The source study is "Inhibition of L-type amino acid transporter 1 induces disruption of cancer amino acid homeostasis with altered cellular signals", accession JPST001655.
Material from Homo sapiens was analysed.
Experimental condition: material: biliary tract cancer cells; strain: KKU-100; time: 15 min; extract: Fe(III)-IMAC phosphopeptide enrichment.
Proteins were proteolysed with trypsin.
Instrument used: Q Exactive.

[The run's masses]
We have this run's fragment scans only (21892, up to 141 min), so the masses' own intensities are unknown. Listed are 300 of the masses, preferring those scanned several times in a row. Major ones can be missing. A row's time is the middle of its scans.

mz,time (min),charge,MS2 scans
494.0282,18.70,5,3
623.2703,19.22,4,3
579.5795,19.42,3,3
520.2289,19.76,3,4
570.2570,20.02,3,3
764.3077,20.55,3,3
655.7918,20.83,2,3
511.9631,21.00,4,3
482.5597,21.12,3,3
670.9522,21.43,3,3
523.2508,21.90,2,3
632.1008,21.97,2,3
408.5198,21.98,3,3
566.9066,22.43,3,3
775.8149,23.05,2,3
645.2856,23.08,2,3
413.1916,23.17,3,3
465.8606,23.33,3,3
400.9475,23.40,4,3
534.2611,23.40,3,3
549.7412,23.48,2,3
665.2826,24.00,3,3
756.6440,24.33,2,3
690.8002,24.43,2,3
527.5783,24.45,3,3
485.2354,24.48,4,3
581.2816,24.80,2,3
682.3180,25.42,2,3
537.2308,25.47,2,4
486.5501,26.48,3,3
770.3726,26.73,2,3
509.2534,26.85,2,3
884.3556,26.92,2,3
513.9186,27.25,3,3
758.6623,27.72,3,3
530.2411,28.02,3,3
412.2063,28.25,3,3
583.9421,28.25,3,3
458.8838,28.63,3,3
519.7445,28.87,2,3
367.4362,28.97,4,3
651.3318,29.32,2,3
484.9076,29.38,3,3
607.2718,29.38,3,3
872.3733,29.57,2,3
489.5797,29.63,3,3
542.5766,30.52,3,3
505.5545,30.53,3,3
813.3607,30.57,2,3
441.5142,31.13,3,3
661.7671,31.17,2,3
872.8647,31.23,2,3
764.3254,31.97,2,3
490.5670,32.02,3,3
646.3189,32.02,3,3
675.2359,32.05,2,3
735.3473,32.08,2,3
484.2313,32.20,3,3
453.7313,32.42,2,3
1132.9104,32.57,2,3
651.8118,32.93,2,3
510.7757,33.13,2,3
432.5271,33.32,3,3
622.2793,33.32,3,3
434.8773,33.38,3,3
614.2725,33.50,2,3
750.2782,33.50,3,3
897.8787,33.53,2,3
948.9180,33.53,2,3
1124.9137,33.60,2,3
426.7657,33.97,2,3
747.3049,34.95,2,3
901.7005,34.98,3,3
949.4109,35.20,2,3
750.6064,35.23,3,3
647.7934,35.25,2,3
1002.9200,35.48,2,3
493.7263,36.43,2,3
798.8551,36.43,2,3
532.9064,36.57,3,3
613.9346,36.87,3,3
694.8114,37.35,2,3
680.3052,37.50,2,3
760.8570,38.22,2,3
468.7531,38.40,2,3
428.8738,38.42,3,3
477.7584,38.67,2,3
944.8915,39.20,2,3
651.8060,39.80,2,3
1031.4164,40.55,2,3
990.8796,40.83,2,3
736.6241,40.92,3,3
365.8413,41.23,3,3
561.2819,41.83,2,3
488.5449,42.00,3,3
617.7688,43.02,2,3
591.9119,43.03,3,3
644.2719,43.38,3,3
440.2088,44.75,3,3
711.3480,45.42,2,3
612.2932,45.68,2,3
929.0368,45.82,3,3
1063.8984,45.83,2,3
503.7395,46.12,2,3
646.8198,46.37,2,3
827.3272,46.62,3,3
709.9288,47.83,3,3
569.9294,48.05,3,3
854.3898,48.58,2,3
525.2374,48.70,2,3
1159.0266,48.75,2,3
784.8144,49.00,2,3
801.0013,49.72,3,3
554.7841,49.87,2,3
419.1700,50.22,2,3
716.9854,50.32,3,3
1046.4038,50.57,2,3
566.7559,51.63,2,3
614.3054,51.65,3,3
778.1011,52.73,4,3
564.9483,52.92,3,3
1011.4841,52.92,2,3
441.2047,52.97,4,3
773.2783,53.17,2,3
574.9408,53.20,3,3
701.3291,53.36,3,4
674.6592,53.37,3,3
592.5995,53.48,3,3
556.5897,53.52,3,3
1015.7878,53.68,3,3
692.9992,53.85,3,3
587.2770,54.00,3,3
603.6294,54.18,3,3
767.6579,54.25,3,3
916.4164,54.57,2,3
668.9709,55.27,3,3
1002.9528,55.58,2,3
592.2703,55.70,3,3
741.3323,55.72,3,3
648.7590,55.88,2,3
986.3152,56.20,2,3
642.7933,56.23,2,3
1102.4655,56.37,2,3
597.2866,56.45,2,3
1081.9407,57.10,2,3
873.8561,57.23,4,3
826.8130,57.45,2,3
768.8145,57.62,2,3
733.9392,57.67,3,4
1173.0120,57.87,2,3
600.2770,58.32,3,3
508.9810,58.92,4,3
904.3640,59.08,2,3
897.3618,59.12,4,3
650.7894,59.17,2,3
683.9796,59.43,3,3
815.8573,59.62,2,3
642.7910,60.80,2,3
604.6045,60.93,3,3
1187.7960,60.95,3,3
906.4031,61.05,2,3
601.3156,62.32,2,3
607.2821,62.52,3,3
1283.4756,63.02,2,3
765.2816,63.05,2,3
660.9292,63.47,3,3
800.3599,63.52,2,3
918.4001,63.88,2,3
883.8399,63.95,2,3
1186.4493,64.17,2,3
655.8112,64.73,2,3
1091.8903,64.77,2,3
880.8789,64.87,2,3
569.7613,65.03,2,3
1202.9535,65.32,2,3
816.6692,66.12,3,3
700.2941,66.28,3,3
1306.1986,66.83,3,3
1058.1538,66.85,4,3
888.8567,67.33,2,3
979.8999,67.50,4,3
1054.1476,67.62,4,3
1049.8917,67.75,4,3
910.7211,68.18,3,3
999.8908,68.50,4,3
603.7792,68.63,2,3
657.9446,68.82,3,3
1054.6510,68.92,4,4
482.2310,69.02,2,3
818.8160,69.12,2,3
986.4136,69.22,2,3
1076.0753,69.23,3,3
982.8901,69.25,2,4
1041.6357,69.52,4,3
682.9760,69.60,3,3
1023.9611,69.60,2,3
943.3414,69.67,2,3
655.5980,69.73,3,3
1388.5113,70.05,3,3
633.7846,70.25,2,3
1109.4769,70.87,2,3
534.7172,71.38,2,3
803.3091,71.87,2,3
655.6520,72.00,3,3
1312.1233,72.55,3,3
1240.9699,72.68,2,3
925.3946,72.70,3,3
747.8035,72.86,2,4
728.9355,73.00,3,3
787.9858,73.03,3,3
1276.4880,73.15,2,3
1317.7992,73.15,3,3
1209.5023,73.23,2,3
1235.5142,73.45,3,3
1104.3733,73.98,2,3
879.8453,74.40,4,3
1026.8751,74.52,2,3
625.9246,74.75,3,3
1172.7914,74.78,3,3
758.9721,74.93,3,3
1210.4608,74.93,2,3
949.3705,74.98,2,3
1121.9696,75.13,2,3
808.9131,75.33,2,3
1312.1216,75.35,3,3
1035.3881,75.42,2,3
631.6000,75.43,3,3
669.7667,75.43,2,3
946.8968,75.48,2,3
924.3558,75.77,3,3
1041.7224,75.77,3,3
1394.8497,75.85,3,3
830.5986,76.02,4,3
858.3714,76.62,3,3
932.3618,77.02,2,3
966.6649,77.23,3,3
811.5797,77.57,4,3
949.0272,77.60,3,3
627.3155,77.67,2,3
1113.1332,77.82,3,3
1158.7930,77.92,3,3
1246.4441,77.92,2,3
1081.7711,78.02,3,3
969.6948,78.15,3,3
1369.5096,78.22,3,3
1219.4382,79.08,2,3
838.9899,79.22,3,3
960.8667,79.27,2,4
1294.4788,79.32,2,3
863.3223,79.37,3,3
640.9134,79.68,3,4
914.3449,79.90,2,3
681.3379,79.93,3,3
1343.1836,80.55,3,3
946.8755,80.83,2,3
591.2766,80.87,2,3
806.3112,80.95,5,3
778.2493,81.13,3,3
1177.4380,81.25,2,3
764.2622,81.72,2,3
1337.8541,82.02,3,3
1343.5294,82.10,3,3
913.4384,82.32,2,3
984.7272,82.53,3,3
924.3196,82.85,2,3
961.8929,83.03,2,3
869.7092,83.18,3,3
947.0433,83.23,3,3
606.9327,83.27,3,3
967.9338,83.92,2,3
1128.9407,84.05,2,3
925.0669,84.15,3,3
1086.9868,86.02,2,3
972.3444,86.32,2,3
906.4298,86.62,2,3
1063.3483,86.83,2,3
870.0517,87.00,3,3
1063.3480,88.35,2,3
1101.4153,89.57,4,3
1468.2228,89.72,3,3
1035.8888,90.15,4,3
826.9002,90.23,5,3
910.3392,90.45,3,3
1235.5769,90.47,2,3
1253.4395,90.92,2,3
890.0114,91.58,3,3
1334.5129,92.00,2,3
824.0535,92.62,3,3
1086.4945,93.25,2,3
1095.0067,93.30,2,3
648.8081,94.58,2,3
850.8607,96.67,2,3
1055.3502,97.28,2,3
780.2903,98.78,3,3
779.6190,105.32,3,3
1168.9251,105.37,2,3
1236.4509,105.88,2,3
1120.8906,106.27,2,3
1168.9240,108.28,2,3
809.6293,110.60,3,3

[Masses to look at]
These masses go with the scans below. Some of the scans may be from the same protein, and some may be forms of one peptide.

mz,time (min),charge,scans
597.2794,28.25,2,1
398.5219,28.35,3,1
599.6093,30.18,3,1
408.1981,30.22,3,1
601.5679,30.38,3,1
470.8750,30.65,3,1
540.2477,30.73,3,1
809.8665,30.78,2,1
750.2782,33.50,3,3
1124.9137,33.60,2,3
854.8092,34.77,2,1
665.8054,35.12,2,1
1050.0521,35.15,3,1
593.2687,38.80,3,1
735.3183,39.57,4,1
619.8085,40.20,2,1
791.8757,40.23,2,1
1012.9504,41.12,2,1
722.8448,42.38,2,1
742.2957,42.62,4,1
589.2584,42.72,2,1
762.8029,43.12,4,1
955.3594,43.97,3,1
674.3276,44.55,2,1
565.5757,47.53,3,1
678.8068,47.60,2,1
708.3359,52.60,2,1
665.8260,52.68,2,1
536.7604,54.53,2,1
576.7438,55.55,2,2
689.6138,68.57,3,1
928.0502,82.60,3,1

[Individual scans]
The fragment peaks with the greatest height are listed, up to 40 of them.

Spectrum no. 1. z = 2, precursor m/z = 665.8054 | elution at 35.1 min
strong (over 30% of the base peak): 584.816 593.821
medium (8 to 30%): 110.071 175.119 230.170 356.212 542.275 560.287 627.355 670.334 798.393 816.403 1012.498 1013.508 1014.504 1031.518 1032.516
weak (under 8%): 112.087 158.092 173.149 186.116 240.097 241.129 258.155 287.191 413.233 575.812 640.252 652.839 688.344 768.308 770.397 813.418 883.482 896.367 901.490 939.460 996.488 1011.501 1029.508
Annotated peaks: 175.119 = y1, 287.191 = b1, 640.252 = b4, 768.308 = b5, 896.367 = b6, 158.092 = y1-NH3, 258.155 = y2-CH4SO, 627.355 = y5-CH4SO, 813.418 = y7-CH4SO, 356.212 = b2-H3PO4, 413.233 = b3-H3PO4, 542.275 = b4-H3PO4, 670.334 = b5-H3PO4, 798.393 = b6-H3PO4, 112.087 = Imm-R-NH3, 230.170 = cleaved tag
Sequence: (+229.16)-GS(+79.97)GEQQIM(+15.99)R (very strong, 99%)
Protein: Sushi domain-containing protein 5 (SUSD5, O60279)

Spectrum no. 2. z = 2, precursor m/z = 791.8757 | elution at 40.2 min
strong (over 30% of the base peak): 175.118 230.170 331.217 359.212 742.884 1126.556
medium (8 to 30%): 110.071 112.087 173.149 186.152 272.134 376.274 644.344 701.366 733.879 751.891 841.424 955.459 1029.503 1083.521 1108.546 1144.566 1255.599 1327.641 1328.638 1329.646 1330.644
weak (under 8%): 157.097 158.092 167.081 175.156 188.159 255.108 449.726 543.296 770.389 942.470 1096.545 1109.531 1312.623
Annotated peaks: 175.118 = y1, 701.366 = y7, 359.212 = b1, 543.296 = b3, 644.344 = b4, 158.092 = y1-NH3, 272.134 = y2-NH3, 770.389 = y8-H3PO4, 942.470 = y10-H3PO4, 1029.503 = y11-H3PO4, 1126.556 = y12-H3PO4, 841.424 = b7-H3PO4, 955.459 = b9-H3PO4, 1083.521 = b10-H3PO4, 331.217 = a1, 742.884 = precursor-H3PO4++, 112.087 = Imm-R-NH3, 230.170 = cleaved tag
Sequence: (+229.16)-EPSTAS(+79.97)GGGQLNR (strong, 95%); else (+229.16)-EPST(+79.97)ASGGGQLNR (very weak, 5%)
Positional isomers that this scan does not fully resolve.
Protein: RAB11-binding protein RELCH (RELCH, Q9P260)

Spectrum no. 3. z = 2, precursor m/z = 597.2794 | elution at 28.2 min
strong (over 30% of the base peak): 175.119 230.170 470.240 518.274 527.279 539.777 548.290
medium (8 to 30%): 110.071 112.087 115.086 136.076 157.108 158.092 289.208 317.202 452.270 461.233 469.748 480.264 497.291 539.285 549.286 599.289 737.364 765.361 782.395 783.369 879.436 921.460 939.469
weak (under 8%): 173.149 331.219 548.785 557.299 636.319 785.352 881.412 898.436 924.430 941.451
Annotated peaks: 175.119 = y1, 331.219 = y2, 317.202 = b1, 480.264 = b2, 157.108 = y1-H2O, 158.092 = y1-NH3, 549.286 = b3-H3PO4, 636.319 = b4-H3PO4, 765.361 = b5-H3PO4, 921.460 = b6-H3PO4, 461.233 = b6-H3PO4++, 289.208 = a1, 452.270 = a2, 548.290 = precursor-H3PO4++, 112.087 = Imm-R-NH3, 136.076 = Imm-Y, 230.170 = cleaved tag
Sequence: (+229.16)-SYS(+79.97)SERR (weak, 60%); else (+229.16)-SYSS(+79.97)ERR (weak, 40%)
Positional isomers that this scan does not fully resolve.
Protein: SR-related and CTD-associated factor 8 (SCAF8, Q9UPN6)

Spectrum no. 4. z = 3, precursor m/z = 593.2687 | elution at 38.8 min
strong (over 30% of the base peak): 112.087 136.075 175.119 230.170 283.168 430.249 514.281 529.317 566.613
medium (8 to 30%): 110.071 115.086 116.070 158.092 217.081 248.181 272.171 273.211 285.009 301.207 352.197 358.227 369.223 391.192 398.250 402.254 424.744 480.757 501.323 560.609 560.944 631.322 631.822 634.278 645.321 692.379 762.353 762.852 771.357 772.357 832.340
Annotated peaks: nothing assigned
Sequence: no reliable match

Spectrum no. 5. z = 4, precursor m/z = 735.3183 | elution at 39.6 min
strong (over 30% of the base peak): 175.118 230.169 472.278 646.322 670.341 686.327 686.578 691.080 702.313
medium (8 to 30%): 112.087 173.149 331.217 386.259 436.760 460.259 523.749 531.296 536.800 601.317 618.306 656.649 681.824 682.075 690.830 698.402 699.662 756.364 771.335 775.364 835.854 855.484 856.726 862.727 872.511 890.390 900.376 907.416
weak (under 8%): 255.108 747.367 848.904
Annotated peaks: 175.118 = y1, 872.511 = y5, 436.760 = y5++, 472.278 = y6++, 536.800 = y7++, 601.317 = y8++, 331.217 = b1, 460.259 = b2, 531.296 = b3, 646.322 = b4, 775.364 = b5, 890.390 = b6, 523.749 = b7++, 702.313 = b11++, 855.484 = y5-NH3, 747.367 = a5, 698.402 = int PK(+229.16)QD, 112.087 = Imm-R-NH3, 230.169 = cleaved tag
Sequence: (+229.16)-TEADEDRGQGDS(+79.97)S(+79.97)EEAPK(+229.16)QDR (very strong, 99%)
Protein: Sushi domain-containing protein 5 (SUSD5, O60279)

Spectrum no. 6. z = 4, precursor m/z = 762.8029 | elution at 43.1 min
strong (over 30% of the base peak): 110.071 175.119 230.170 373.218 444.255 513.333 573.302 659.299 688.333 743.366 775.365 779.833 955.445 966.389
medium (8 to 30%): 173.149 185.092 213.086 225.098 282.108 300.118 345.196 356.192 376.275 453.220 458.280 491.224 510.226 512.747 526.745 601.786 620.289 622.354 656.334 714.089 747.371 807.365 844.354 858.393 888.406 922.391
Annotated peaks: 175.119 = y1, 373.218 = y3, 444.255 = y4, 573.302 = y5, 807.365 = y7, 922.391 = y8, 510.226 = y9++, 620.289 = b3, 453.220 = b5++, 601.786 = b8++, 659.299 = b9++, 356.192 = y3-NH3, 656.334 = y6-CH4SO, 743.366 = y7-CH4SO, 858.393 = y8-CH4SO, 955.445 = y9-CH4SO, 888.406 = b5-NH3, 779.833 = b12-H3PO4++, 844.354 = b13-H3PO4++, 966.389 = b15-H3PO4++, 282.108 = int PDS-H2O, 300.118 = int PDS, 230.170 = cleaved tag
Sequence: (+229.16)-TC(+57.02)EERPAEDGS(+79.97)DEEDPDSM(+15.99)EAPTR (very strong, 99%)
Protein: WD repeat-containing protein 55 (WDR55, Q9H6Y2)

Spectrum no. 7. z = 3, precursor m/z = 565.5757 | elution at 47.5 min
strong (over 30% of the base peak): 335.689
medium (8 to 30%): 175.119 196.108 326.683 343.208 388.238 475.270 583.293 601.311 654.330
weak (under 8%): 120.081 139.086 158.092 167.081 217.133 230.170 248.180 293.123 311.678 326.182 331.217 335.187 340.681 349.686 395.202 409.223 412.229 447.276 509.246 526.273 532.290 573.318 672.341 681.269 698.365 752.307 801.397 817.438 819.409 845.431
Annotated peaks: 175.119 = y1, 343.208 = y3, 681.269 = y6, 752.307 = y7, 331.217 = b1, 388.238 = b2, 475.270 = b3, 532.290 = b4, 158.092 = y1-NH3, 326.182 = y3-NH3, 412.229 = y4-H3PO4, 526.273 = y5-H3PO4, 583.293 = y6-H3PO4, 654.330 = y7-H3PO4, 801.397 = y8-H3PO4, 601.311 = b5-H3PO4, 698.365 = b6-H3PO4, 845.431 = b7-H3PO4, 447.276 = a3, 120.081 = Imm-F, 230.170 = cleaved tag
Sequence: (+229.16)-TGSGS(+79.97)PFAGNS(+79.97)PAR (very strong, 99%)
Protein: Zinc finger CCCH domain-containing protein 4 (ZC3H4, Q9UPT8)

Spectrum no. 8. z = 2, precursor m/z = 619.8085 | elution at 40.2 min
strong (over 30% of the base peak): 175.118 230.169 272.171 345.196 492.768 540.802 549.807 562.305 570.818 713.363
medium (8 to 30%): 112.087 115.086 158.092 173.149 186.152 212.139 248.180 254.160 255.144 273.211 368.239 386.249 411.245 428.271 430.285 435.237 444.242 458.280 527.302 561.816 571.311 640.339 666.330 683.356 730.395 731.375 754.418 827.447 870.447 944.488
Annotated peaks: 175.118 = y1, 272.171 = y2, 428.271 = y3, 345.196 = b1, 458.280 = b2, 158.092 = y1-NH3, 254.160 = y2-H2O, 255.144 = y2-NH3, 411.245 = y3-NH3, 683.356 = y6-H3PO4, 527.302 = b3-H3PO4, 713.363 = b5-H3PO4, 435.237 = b6-H3PO4++, 430.285 = a2, 570.818 = precursor-H3PO4++, 112.087 = Imm-R-NH3, 230.169 = cleaved tag
Sequence: (+229.16)-DLS(+79.97)ADRPR (very strong, 99%)
Protein: mRNA decay activator protein ZFP36L1 (ZFP36L1, Q07352)

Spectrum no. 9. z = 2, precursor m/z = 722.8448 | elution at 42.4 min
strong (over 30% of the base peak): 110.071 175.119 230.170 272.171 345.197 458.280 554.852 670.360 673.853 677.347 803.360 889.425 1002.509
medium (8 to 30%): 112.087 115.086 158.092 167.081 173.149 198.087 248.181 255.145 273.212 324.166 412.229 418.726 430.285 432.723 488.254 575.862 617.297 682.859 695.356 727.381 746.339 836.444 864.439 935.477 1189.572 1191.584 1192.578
Annotated peaks: 175.119 = y1, 272.171 = y2, 345.197 = b1, 458.280 = b2, 670.360 = b4, 727.381 = b5, 864.439 = b6, 432.723 = b6++, 935.477 = b7, 158.092 = y1-NH3, 255.145 = y2-NH3, 412.229 = y4-H3PO4, 677.347 = y7-H3PO4, 889.425 = y9-H3PO4, 1002.509 = y10-H3PO4, 430.285 = a2, 836.444 = a6, 673.853 = precursor-H3PO4++, 110.071 = Imm-H, 112.087 = Imm-R-NH3, 230.170 = cleaved tag
Sequence: (+229.16)-DLPDGHAAS(+79.97)PR (very strong, 99%)
Protein: Calmodulin-regulated spectrin-associated protein 3 (CAMSAP3, Q9P1Y5)

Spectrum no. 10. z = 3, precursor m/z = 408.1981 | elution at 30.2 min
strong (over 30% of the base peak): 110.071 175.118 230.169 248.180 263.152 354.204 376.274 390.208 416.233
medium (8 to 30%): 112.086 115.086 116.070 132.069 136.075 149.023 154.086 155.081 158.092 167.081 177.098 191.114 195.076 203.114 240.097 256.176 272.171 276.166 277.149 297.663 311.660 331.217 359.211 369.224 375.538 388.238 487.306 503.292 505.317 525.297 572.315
Annotated peaks: 175.118 = y1, 276.166 = y2, 390.208 = y3, 503.292 = y4, 359.211 = b1, 416.233 = b2, 277.149 = b3++, 158.092 = y1-NH3, 572.315 = y5-H3PO4, 311.660 = b4-H3PO4++, 331.217 = a1, 388.238 = a2, 525.297 = a3, 375.538 = precursor-H3PO4+++, 110.071 = Imm-H, 112.086 = Imm-R-NH3, 230.169 = cleaved tag
Sequence: (+229.16)-EGHS(+79.97)INTR (very strong, 99%)
Protein: Ataxin-2 (ATXN2, Q99700)

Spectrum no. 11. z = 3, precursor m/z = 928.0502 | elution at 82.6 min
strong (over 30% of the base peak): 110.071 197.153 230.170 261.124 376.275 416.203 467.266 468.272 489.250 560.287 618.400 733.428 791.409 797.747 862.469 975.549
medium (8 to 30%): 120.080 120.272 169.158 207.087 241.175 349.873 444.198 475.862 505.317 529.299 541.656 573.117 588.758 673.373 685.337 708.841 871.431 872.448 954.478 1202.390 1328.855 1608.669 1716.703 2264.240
Annotated peaks: 376.275 = y1, 505.317 = y2, 618.400 = y3, 733.428 = y4, 862.469 = y5, 975.549 = y6, 489.250 = b3, 560.287 = b4, 673.373 = b5, 871.431 = b7-H3PO4, 110.071 = Imm-H, 230.170 = cleaved tag
Sequence: (+229.16)-GSDALS(+79.97)ETS(+79.97)S(+79.97)VS(+79.97)HIEDLEK(+229.16) (weak, 40%); else (+229.16)-GSDALS(+79.97)ET(+79.97)S(+79.97)SVS(+79.97)HIEDLEK(+229.16) (very weak, 20%); else (+229.16)-GSDALS(+79.97)ET(+79.97)SS(+79.97)VS(+79.97)HIEDLEK(+229.16) (very weak, 20%); else (+229.16)-GSDALS(+79.97)ET(+79.97)S(+79.97)S(+79.97)VSHIEDLEK(+229.16) (very weak, 10%)
Positional isomers that this scan does not fully resolve.
Protein: Pyridoxal-dependent decarboxylase domain-containing protein 1 (PDXDC1, Q6P996)

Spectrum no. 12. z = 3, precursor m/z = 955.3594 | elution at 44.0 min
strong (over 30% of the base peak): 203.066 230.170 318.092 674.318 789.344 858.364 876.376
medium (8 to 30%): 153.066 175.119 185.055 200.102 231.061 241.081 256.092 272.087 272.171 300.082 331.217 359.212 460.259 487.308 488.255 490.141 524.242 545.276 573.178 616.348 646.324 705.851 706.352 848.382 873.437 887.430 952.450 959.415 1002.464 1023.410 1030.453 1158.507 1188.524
Annotated peaks: 359.212 = b1, 488.255 = b2, 545.276 = b3, 674.318 = b4, 789.344 = b5, 876.376 = b6, 1023.410 = b7, 203.066 = y2-H3PO4, 318.092 = y3-H3PO4, 490.141 = y5-H3PO4, 858.364 = b6-H2O, 959.415 = b7-CH4SO, 1030.453 = b8-CH4SO, 1158.507 = b9-CH4SO, 331.217 = a1, 460.259 = a2, 646.324 = a4, 848.382 = a6, 200.102 = int AQ, 231.061 = int DD, 487.308 = int EK(+229.16), 616.348 = int EEK(+229.16), 230.170 = cleaved tag
Sequence: (+229.16)-EEGEDSM(+15.99)AQEEK(+229.16)EET(+79.97)GDDS(+79.97)D (strong, 95%)
Protein: WD repeat-containing protein 55 (WDR55, Q9H6Y2)

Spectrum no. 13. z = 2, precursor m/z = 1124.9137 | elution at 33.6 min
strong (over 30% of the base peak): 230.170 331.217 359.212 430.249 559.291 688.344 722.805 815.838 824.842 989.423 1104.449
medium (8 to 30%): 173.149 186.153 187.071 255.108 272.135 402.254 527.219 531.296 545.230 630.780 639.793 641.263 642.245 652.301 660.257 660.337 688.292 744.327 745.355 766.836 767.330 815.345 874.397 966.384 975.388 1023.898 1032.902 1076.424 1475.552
Annotated peaks: 359.212 = b1, 430.249 = b2, 559.291 = b3, 745.355 = b5, 874.397 = b6, 989.423 = b7, 1104.449 = b8, 630.780 = b9++, 688.292 = b10++, 722.805 = b11-H3PO4++, 815.345 = b13-H3PO4++, 331.217 = a1, 402.254 = a2, 531.296 = a3, 187.071 = int EG, 272.135 = int DR, 230.170 = cleaved tag
Sequence: (+229.16)-EAEEGEDDRDS(+79.97)ANGEDDS (very strong, 99%)
Protein: Heterogeneous nuclear ribonucleoproteins C1/C2 (HNRNPC, P07910)

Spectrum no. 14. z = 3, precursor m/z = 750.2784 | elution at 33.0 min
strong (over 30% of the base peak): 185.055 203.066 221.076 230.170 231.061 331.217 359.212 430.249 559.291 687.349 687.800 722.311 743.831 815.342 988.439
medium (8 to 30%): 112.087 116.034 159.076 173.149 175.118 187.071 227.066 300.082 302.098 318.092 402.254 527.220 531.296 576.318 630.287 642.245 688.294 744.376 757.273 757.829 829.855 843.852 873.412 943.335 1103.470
The same neutral mass as scan 13, in a different charge state. Recurring here: that scan's b1, b2, b3 and b10++.
Annotated peaks: 221.076 = y2, 359.212 = b1, 430.249 = b2, 559.291 = b3, 688.294 = b10++, 203.066 = y2-H2O, 318.092 = y3-H2O, 815.342 = b13-H3PO4++, 843.852 = b14-H3PO4++, 331.217 = a1, 402.254 = a2, 531.296 = a3, 159.076 = int EG-CO, 187.071 = int EG, 231.061 = int DD, 302.098 = int GED, 112.087 = Imm-R-NH3, 230.170 = cleaved tag
Sequence: (+229.16)-EAEEGEDDRDS(+79.97)ANGEDDS (strong, 90%)
Protein: Heterogeneous nuclear ribonucleoproteins C1/C2 (HNRNPC, P07910)

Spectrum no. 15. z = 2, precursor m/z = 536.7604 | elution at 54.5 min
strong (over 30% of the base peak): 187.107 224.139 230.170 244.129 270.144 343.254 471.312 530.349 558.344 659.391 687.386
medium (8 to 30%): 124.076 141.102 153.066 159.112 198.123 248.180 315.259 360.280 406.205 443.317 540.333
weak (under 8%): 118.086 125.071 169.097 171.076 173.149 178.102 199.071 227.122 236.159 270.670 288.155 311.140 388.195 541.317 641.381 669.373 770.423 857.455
Annotated peaks: 118.086 = y1, 343.254 = b1, 471.312 = b2, 558.344 = b3, 687.386 = b4, 187.107 = y2-H3PO4, 288.155 = y3-H3PO4, 540.333 = b3-H2O, 541.317 = b3-NH3, 669.373 = b4-H2O, 770.423 = b5-H2O, 857.455 = b6-H3PO4, 315.259 = a1, 443.317 = a2, 530.349 = a3, 659.391 = a4, 230.170 = cleaved tag
Sequence: (+229.16)-LQSETS(+79.97)V (strong, 90%); else (+229.16)-LQSET(+79.97)SV (very weak, 10%)
Positional isomers that this scan does not fully resolve.
Protein: Vang-like protein 1 (VANGL1, Q8TAA9) (or a close relative)

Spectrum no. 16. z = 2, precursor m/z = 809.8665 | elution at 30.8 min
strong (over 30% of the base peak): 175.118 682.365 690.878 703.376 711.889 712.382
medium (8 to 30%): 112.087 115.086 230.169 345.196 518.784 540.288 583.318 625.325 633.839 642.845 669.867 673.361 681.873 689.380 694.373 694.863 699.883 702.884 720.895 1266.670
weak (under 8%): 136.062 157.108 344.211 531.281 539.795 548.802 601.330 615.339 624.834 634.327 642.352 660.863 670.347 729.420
Annotated peaks: 175.118 = y1, 345.196 = b1, 615.339 = b3, 157.108 = y1-H2O, 583.318 = y5-H3PO4, 112.087 = Imm-R-NH3, 230.169 = cleaved tag
Sequence: (+229.16)-DNRRS(+79.97)PS(+79.97)LER (strong, 90%)
Protein: Ribonuclease 3 (DROSHA, Q9NRR4)

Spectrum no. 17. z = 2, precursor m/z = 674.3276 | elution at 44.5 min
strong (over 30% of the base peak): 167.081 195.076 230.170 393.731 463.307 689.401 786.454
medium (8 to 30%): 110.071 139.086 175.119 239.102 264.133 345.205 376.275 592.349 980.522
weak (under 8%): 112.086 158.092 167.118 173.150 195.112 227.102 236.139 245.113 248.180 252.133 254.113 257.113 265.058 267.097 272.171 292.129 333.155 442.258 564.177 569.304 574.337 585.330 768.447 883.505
Annotated peaks: 376.275 = y1, 463.307 = y2, 592.349 = y3, 689.401 = y4, 786.454 = y5, 393.731 = y5++, 883.505 = y6, 442.258 = y6++, 574.337 = y3-H2O, 768.447 = y5-H2O, 167.118 = int PP-CO, 195.112 = int PP, 227.102 = int PE, 265.058 = int S(+79.97)P, 230.170 = cleaved tag
Sequence: (+42.01)-AS(+79.97)PSPPPESK(+229.16) (weak, 45%); else (+42.01)-ASPS(+79.97)PPPESK(+229.16) (weak, 45%)
Positional isomers that this scan does not fully resolve.
Protein: Zinc finger protein 189 (ZNF189, O75820)

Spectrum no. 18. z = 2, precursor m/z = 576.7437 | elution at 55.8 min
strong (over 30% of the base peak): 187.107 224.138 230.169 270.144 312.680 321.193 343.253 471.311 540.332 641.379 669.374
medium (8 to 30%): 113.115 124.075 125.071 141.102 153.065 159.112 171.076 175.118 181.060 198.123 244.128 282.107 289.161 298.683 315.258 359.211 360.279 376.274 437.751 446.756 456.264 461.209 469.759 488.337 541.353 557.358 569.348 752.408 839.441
Annotated peaks: 343.253 = b1, 471.311 = b2, 187.107 = y2-H3PO4, 540.332 = b3-H3PO4, 669.374 = b4-H3PO4, 315.258 = a1, 230.169 = cleaved tag
Sequence: (+229.16)-LQS(+79.97)ETS(+79.97)V (moderate, 80%); else (+229.16)-LQS(+79.97)ET(+79.97)SV (very weak, 10%)
Positional isomers that this scan does not fully resolve.
Protein: Vang-like protein 1 (VANGL1, Q8TAA9) (or a close relative)

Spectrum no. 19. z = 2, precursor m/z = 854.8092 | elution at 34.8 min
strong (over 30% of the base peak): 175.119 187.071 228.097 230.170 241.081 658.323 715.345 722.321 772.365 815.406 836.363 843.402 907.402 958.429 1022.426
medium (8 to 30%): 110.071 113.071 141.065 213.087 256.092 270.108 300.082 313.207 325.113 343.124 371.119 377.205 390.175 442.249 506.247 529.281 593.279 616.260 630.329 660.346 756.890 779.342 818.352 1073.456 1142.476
Annotated peaks: 377.205 = b1, 506.247 = b2, 593.279 = b3, 722.321 = b4, 779.342 = b5, 836.363 = b6, 907.402 = b7, 1022.426 = b8, 187.071 = y2-H2O, 442.249 = b2-CH4SO, 529.281 = b3-CH4SO, 658.323 = b4-CH4SO, 715.345 = b5-CH4SO, 772.365 = b6-CH4SO, 818.352 = b6-H2O, 843.402 = b7-CH4SO, 958.429 = b8-CH4SO, 1073.456 = b9-CH4SO, 230.170 = cleaved tag
Sequence: (+229.16)-M(+15.99)ESEGGADDS(+79.97)AEEG (very strong, 99%)
Protein: Heterogeneous nuclear ribonucleoproteins C1/C2 (HNRNPC, P07910)

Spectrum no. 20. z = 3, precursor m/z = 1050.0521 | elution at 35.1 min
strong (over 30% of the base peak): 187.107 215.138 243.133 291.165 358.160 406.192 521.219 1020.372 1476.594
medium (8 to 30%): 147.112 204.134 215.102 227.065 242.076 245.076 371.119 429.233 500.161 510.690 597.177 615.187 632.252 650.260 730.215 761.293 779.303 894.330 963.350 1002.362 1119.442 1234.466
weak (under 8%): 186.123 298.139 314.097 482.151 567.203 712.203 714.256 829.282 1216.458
Annotated peaks: nothing assigned
Sequence: no reliable match

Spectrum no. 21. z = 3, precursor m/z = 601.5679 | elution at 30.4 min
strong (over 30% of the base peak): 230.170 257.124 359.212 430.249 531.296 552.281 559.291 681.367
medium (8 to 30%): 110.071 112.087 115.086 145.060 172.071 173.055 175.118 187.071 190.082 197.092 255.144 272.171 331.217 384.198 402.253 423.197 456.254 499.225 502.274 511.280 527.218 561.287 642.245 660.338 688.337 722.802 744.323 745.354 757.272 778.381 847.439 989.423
Compared with scan 13, this peptide measures about 446.13 Da lighter. Shared peaks include that scan's b1, b2, b3, b5 and b7.
Annotated peaks: 190.082 = y2, 359.212 = b1, 430.249 = b2, 559.291 = b3, 688.337 = b4, 745.354 = b5, 989.423 = b7, 172.071 = y2-H2O, 173.055 = y2-NH3, 722.802 = b11-H3PO4++, 331.217 = a1, 402.253 = a2, 531.296 = a3, 660.338 = a4, 187.071 = int EG, 112.087 = Imm-R-NH3, 230.170 = cleaved tag
Sequence: (+229.16)-EAEEGEDDRDS(+79.97)ANG (very strong, 99%)
Protein: Heterogeneous nuclear ribonucleoproteins C1/C2 (HNRNPC, P07910)

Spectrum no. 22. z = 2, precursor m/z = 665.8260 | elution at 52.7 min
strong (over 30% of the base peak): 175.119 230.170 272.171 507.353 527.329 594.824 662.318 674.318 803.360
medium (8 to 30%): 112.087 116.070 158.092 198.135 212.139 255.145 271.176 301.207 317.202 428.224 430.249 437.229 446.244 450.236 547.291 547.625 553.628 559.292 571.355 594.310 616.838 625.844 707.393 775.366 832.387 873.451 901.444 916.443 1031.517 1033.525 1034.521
Annotated peaks: 175.119 = y1, 317.202 = b1, 446.244 = b2, 547.291 = b3, 662.318 = b4, 158.092 = y1-NH3, 271.176 = y2-NH3, 571.355 = y5-H3PO4, 832.387 = b6-H3PO4, 616.838 = precursor-H3PO4++, 112.087 = Imm-R-NH3, 230.170 = cleaved tag
Sequence: (+229.16)-SETDTS(+79.97)LIR (moderate, 65%); else (+229.16)-SETDT(+79.97)SLIR (very weak, 30%)
Positional isomers that this scan does not fully resolve.
Protein: T-complex protein 1 subunit zeta (CCT6A, P40227)

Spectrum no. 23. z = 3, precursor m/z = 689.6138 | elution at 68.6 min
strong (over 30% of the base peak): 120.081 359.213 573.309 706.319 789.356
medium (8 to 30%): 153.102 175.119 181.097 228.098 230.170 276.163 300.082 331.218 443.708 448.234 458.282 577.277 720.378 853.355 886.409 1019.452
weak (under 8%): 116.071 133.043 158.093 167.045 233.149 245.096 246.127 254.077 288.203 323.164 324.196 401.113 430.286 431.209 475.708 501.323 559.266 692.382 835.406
Annotated peaks: 175.119 = y1, 288.203 = y2, 448.234 = y3, 577.277 = y4, 706.319 = y5, 853.355 = y6, 475.708 = y7++, 359.213 = b1, 458.282 = b2, 573.309 = b3, 720.378 = b4, 835.406 = b5, 158.093 = y1-NH3, 431.209 = y3-NH3, 559.266 = y4-H2O, 789.356 = y6-CH4SO, 886.409 = y7-CH4SO, 443.708 = y7-CH4SO++, 1019.452 = b7-H3PO4, 331.218 = a1, 430.286 = a2, 692.382 = a4, 245.096 = int PM(+15.99), 120.081 = Imm-F, 133.043 = Imm-C(cam), 230.170 = cleaved tag
Sequence: (+229.16)-EVDFDS(+79.97)DPM(+15.99)EEC(+57.02)LR (very strong, 99%)
Protein: RNA exonuclease 1 homolog (REXO1, Q8N1G1)

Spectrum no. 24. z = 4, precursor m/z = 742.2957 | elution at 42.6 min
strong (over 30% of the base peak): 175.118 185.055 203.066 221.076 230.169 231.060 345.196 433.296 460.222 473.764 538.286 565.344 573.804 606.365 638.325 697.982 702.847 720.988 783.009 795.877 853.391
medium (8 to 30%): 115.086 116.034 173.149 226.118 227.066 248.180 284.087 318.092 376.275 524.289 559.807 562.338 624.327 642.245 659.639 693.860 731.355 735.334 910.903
Annotated peaks: 221.076 = y2, 345.196 = b1, 460.222 = b2, 473.764 = b4++, 538.286 = b5++, 573.804 = b6++, 638.325 = b7++, 702.847 = b8++, 731.355 = b9++, 795.877 = b10++, 853.391 = b11++, 910.903 = b12++, 659.639 = b13+++, 697.982 = b14+++, 203.066 = y2-H2O, 318.092 = y3-H2O, 231.060 = int DD, 230.169 = cleaved tag
Sequence: (+229.16)-DDEK(+229.16)EAEEGEDDRDS(+79.97)AN(+0.98)GEDDS (moderate, 80%); else (+229.16)-DDEK(+229.16)EAEEGEDDRDS(+79.97)ANGEDDS isolated at M+1 (very weak, 5%)
The extra dalton could be deamidation or an isotope peak.
Protein: Heterogeneous nuclear ribonucleoproteins C1/C2 (HNRNPC, P07910)

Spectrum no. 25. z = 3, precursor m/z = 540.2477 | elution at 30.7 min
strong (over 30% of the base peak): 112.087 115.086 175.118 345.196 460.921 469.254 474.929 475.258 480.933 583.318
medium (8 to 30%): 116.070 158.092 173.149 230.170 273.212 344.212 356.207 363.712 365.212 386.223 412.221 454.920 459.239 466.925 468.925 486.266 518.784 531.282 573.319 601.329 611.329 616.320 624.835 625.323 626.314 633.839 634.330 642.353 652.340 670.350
Annotated peaks: 175.118 = y1, 345.196 = b1, 459.239 = b2, 386.223 = b4++, 158.092 = y1-NH3, 486.266 = y4-H3PO4, 583.318 = y5-H3PO4, 469.254 = b6-H3PO4++, 112.087 = Imm-R-NH3, 230.170 = cleaved tag
Sequence: (+229.16)-DNRRS(+79.97)PS(+79.97)LER (very strong, 99%)
Protein: Ribonuclease 3 (DROSHA, Q9NRR4)

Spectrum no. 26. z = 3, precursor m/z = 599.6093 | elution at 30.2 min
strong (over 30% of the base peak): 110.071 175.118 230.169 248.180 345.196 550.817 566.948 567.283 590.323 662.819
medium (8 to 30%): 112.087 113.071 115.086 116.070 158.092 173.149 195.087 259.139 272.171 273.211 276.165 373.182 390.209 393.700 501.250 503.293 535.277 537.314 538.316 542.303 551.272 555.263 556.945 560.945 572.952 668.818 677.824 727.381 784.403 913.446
Compared with scan 10, the neutral mass is about 574.23 Da heavier. Recurring here: that scan's y1, y2, y3 and y4.
Annotated peaks: 175.118 = y1, 276.165 = y2, 390.209 = y3, 503.293 = y4, 590.323 = y5, 727.381 = y6, 784.403 = y7, 913.446 = y8, 535.277 = y9++, 345.196 = b1, 158.092 = y1-NH3, 259.139 = y2-NH3, 373.182 = y3-NH3, 677.824 = y12-H3PO4++, 501.250 = b3-H3PO4, 393.700 = b5-H3PO4++, 555.263 = b8-H3PO4++, 566.948 = precursor-H3PO4+++, 195.087 = int GH, 110.071 = Imm-H, 112.087 = Imm-R-NH3, 230.169 = cleaved tag, 567.283 = precursor-H3PO4+++ isotope
Sequence: (+229.16)-N(+0.98)S(+79.97)SEREGHSINTR (strong, 90%)
Protein: Ataxin-2 (ATXN2, Q99700)

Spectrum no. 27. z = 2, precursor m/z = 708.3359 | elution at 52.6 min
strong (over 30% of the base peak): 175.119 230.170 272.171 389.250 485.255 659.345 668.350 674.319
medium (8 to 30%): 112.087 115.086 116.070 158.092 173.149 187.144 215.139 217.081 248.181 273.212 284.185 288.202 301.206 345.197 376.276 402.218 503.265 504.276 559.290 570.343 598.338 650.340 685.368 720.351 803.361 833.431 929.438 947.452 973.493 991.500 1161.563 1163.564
Annotated peaks: 175.119 = y1, 288.202 = y2, 389.250 = y3, 504.276 = y4, 720.351 = y6, 833.431 = y7, 345.197 = b1, 402.218 = b2, 158.092 = y1-NH3, 973.493 = y9-H3PO4, 485.255 = b3-H3PO4, 598.338 = b4-H3PO4, 685.368 = b5-H3PO4, 929.438 = b7-H3PO4, 659.345 = precursor-H3PO4++, 187.144 = int TI-CO, 215.139 = int TI, 217.081 = int SE, 112.087 = Imm-R-NH3, 230.170 = cleaved tag
Sequence: (+229.16)-DGT(+79.97)ISEDTIR (very strong, 99%)
Protein: Tumor susceptibility gene 101 protein (TSG101, Q99816)

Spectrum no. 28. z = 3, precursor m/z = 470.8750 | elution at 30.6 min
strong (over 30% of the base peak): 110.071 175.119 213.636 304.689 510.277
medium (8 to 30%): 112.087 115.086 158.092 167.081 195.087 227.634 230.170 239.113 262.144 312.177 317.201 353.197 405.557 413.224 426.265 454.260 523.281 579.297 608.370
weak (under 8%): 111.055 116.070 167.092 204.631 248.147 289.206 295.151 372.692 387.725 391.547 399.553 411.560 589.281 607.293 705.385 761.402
Annotated peaks: 175.119 = y1, 312.177 = y2, 413.224 = y3, 510.277 = y4, 317.201 = b1, 454.260 = b2, 227.634 = b2++, 158.092 = y1-NH3, 295.151 = y2-NH3, 579.297 = y5-H3PO4, 523.281 = b3-H3PO4, 262.144 = b3-H3PO4++, 289.206 = a1, 426.265 = a2, 239.113 = int TH, 110.071 = Imm-H, 112.087 = Imm-R-NH3, 230.170 = cleaved tag
Sequence: (+229.16)-SHS(+79.97)LS(+79.97)PTHR (very strong, 99%)
Protein: Centrosomal protein of 112 kDa (CEP112, Q8N8E3)

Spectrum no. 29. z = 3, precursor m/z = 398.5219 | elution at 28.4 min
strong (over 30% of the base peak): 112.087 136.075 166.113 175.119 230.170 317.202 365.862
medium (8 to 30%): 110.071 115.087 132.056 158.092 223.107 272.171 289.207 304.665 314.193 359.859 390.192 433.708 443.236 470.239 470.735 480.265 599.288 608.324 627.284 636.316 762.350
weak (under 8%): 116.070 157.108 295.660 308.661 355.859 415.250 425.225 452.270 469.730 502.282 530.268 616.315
Annotated peaks: 175.119 = y1, 166.113 = y2++, 317.202 = b1, 480.265 = b2, 157.108 = y1-H2O, 158.092 = y1-NH3, 314.193 = y2-NH3, 443.236 = y3-NH3, 530.268 = y4-NH3, 616.315 = y5-H3PO4, 308.661 = y5-H3PO4++, 390.192 = y6-H3PO4++, 636.316 = b4-H3PO4, 289.207 = a1, 452.270 = a2, 365.862 = precursor-H3PO4+++, 112.087 = Imm-R-NH3, 136.075 = Imm-Y, 230.170 = cleaved tag
Sequence: (+229.16)-SYS(+79.97)SERR (strong, 85%); else (+229.16)-SYSS(+79.97)ERR (very weak, 10%)
Positional isomers that this scan does not fully resolve.
Protein: SR-related and CTD-associated factor 8 (SCAF8, Q9UPN6)

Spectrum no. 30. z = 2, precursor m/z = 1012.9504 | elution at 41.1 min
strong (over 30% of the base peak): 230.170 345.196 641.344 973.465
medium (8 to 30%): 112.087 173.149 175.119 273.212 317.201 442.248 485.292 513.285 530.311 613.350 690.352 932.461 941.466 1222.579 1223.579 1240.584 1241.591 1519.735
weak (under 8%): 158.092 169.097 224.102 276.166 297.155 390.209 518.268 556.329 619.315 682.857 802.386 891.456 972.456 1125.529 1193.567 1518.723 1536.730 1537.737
Annotated peaks: 175.119 = y1, 390.209 = y4, 518.268 = y5, 619.315 = y6, 690.352 = y7, 973.465 = y10, 345.196 = b1, 442.248 = b2, 513.285 = b3, 641.344 = b4, 158.092 = y1-NH3, 317.201 = a1, 485.292 = a3, 613.350 = a4, 169.097 = int PA, 297.155 = int PAQ, 112.087 = Imm-R-NH3, 230.170 = cleaved tag
Sequence: (+229.16)-DPAQPM(+15.99)S(+79.97)PGEATQSGAR (very strong, 99%)
Protein: Myb-binding protein 1A (MYBBP1A, Q9BQG0)

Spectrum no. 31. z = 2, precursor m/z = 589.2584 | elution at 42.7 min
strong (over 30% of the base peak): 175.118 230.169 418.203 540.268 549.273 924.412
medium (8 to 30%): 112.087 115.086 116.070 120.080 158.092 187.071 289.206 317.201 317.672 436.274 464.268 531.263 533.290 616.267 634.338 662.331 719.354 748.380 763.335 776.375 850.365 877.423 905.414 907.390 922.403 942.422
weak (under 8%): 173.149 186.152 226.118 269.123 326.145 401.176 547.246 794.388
Annotated peaks: 175.118 = y1, 418.203 = y4, 547.246 = y5, 317.201 = b1, 464.268 = b2, 158.092 = y1-NH3, 401.176 = y4-NH3, 616.267 = y6-H3PO4, 763.335 = y7-H3PO4, 533.290 = b3-H3PO4, 662.331 = b4-H3PO4, 719.354 = b5-H3PO4, 776.375 = b6-H3PO4, 905.414 = b7-H3PO4, 289.206 = a1, 436.274 = a2, 540.268 = precursor-H3PO4++, 187.071 = int EG, 112.087 = Imm-R-NH3, 120.080 = Imm-F, 230.169 = cleaved tag
Sequence: (+229.16)-SFS(+79.97)EGGER (very strong, 99%)
Protein: mRNA decay activator protein ZFP36L1 (ZFP36L1, Q07352)

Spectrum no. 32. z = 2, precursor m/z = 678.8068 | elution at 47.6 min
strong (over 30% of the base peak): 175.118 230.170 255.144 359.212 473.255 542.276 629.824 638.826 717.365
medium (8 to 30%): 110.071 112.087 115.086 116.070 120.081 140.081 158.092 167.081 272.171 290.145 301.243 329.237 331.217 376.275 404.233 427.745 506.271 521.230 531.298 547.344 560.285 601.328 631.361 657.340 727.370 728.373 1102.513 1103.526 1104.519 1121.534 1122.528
Annotated peaks: 175.118 = y1, 272.171 = y2, 506.271 = y4, 717.365 = y6, 359.212 = b1, 473.255 = b2, 158.092 = y1-NH3, 255.144 = y2-NH3, 542.276 = b3-H3PO4, 331.217 = a1, 629.824 = precursor-H3PO4++, 112.087 = Imm-R-NH3, 120.081 = Imm-F, 230.170 = cleaved tag
Sequence: (+229.16)-ENS(+79.97)PNSFPR (strong, 90%)
Protein: RAB11-binding protein RELCH (RELCH, Q9P260)

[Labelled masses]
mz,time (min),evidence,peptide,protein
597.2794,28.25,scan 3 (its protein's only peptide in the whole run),(+229.16)-SYS(+79.97)SERR (site uncertain),SCAF8 (rests on one peptide)
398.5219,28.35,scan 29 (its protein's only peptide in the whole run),(+229.16)-SYS(+79.97)SERR (site uncertain),SCAF8 (rests on one peptide)
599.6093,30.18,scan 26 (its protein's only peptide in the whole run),(+229.16)-N(+0.98)S(+79.97)SEREGHSINTR,ATXN2 (rests on one peptide)
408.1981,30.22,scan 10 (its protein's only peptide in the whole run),(+229.16)-EGHS(+79.97)INTR,ATXN2 (rests on one peptide)
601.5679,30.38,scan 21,(+229.16)-EAEEGEDDRDS(+79.97)ANG,HNRNPC
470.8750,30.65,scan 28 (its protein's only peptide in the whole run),(+229.16)-SHS(+79.97)LS(+79.97)PTHR,CEP112 (rests on one peptide)
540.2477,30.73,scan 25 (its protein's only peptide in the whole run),(+229.16)-DNRRS(+79.97)PS(+79.97)LER,DROSHA (rests on one peptide)
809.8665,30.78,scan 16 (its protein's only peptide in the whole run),(+229.16)-DNRRS(+79.97)PS(+79.97)LER,DROSHA (rests on one peptide)
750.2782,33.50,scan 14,(+229.16)-EAEEGEDDRDS(+79.97)ANGEDDS,HNRNPC
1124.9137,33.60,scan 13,(+229.16)-EAEEGEDDRDS(+79.97)ANGEDDS,HNRNPC
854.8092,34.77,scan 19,(+229.16)-M(+15.99)ESEGGADDS(+79.97)AEEG,HNRNPC
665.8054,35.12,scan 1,(+229.16)-GS(+79.97)GEQQIM(+15.99)R,SUSD5
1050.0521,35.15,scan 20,unlabelled,-
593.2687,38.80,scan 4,unlabelled,-
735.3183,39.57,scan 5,(+229.16)-TEADEDRGQGDS(+79.97)S(+79.97)EEAPK(+229.16)QDR,SUSD5
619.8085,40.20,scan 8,(+229.16)-DLS(+79.97)ADRPR,ZFP36L1
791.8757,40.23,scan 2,(+229.16)-EPSTAS(+79.97)GGGQLNR (site uncertain),RELCH
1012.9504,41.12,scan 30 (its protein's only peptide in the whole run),(+229.16)-DPAQPM(+15.99)S(+79.97)PGEATQSGAR,MYBBP1A (rests on one peptide)
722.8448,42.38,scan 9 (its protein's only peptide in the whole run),(+229.16)-DLPDGHAAS(+79.97)PR,CAMSAP3 (rests on one peptide)
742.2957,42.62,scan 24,(+229.16)-DDEK(+229.16)EAEEGEDDRDS(+79.97)AN(+0.98)GEDDS (uncertain),HNRNPC
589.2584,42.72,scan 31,(+229.16)-SFS(+79.97)EGGER,ZFP36L1
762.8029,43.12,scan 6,(+229.16)-TC(+57.02)EERPAEDGS(+79.97)DEEDPDSM(+15.99)EAPTR,WDR55
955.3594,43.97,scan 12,(+229.16)-EEGEDSM(+15.99)AQEEK(+229.16)EET(+79.97)GDDS(+79.97)D,WDR55
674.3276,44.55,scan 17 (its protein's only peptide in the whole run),(+42.01)-AS(+79.97)PSPPPESK(+229.16) (site uncertain),ZNF189 (rests on one peptide)
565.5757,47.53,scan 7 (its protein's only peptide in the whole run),(+229.16)-TGSGS(+79.97)PFAGNS(+79.97)PAR,ZC3H4 (rests on one peptide)
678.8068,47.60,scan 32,(+229.16)-ENS(+79.97)PNSFPR,RELCH
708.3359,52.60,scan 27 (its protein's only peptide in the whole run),(+229.16)-DGT(+79.97)ISEDTIR,TSG101 (rests on one peptide)
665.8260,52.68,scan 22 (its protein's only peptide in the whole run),(+229.16)-SETDTS(+79.97)LIR (site uncertain),CCT6A (rests on one peptide)
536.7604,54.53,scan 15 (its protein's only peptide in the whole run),(+229.16)-LQSETS(+79.97)V (site uncertain),VANGL1 (or a close relative) (rests on one peptide)
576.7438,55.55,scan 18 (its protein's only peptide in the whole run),(+229.16)-LQS(+79.97)ETS(+79.97)V (site uncertain),VANGL1 (or a close relative) (rests on one peptide)
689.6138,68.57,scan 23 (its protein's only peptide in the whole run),(+229.16)-EVDFDS(+79.97)DPM(+15.99)EEC(+57.02)LR,REXO1 (rests on one peptide)
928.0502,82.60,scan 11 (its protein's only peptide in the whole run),(+229.16)-GSDALS(+79.97)ETS(+79.97)S(+79.97)VS(+79.97)HIEDLEK(+229.16) (site uncertain),PDXDC1 (rests on one peptide)

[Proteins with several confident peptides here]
- Scans 1 and 5: 2 peptides of Sushi domain-containing protein 5 (SUSD5, O60279). These scans cover residues 104-112 and 229-249 of its 629 residues.
- Scans 2 and 32: 2 peptides of RAB11-binding protein RELCH (RELCH, Q9P260). These scans cover residues 165-177 and 451-459 of its 1216 residues.
- Scans 6 and 12: 2 peptides of WD repeat-containing protein 55 (WDR55, Q9H6Y2). These scans cover residues 4-27 and 364-383 of its 383 residues.
- Scans 8 and 31: 2 peptides of mRNA decay activator protein ZFP36L1 (ZFP36L1, Q07352). These scans cover residues 90-97 and 190-197 of its 338 residues.
- Scans 10 and 26: 2 peptides of Ataxin-2 (ATXN2, Q99700). These scans cover residues 477-489 of its 1313 residues.
- Scans 13, 14, 19, 21 and 24: 4 peptides of Heterogeneous nuclear ribonucleoproteins C1/C2 (HNRNPC, P07910). These scans cover residues 251-264 and 285-306 of its 306 residues.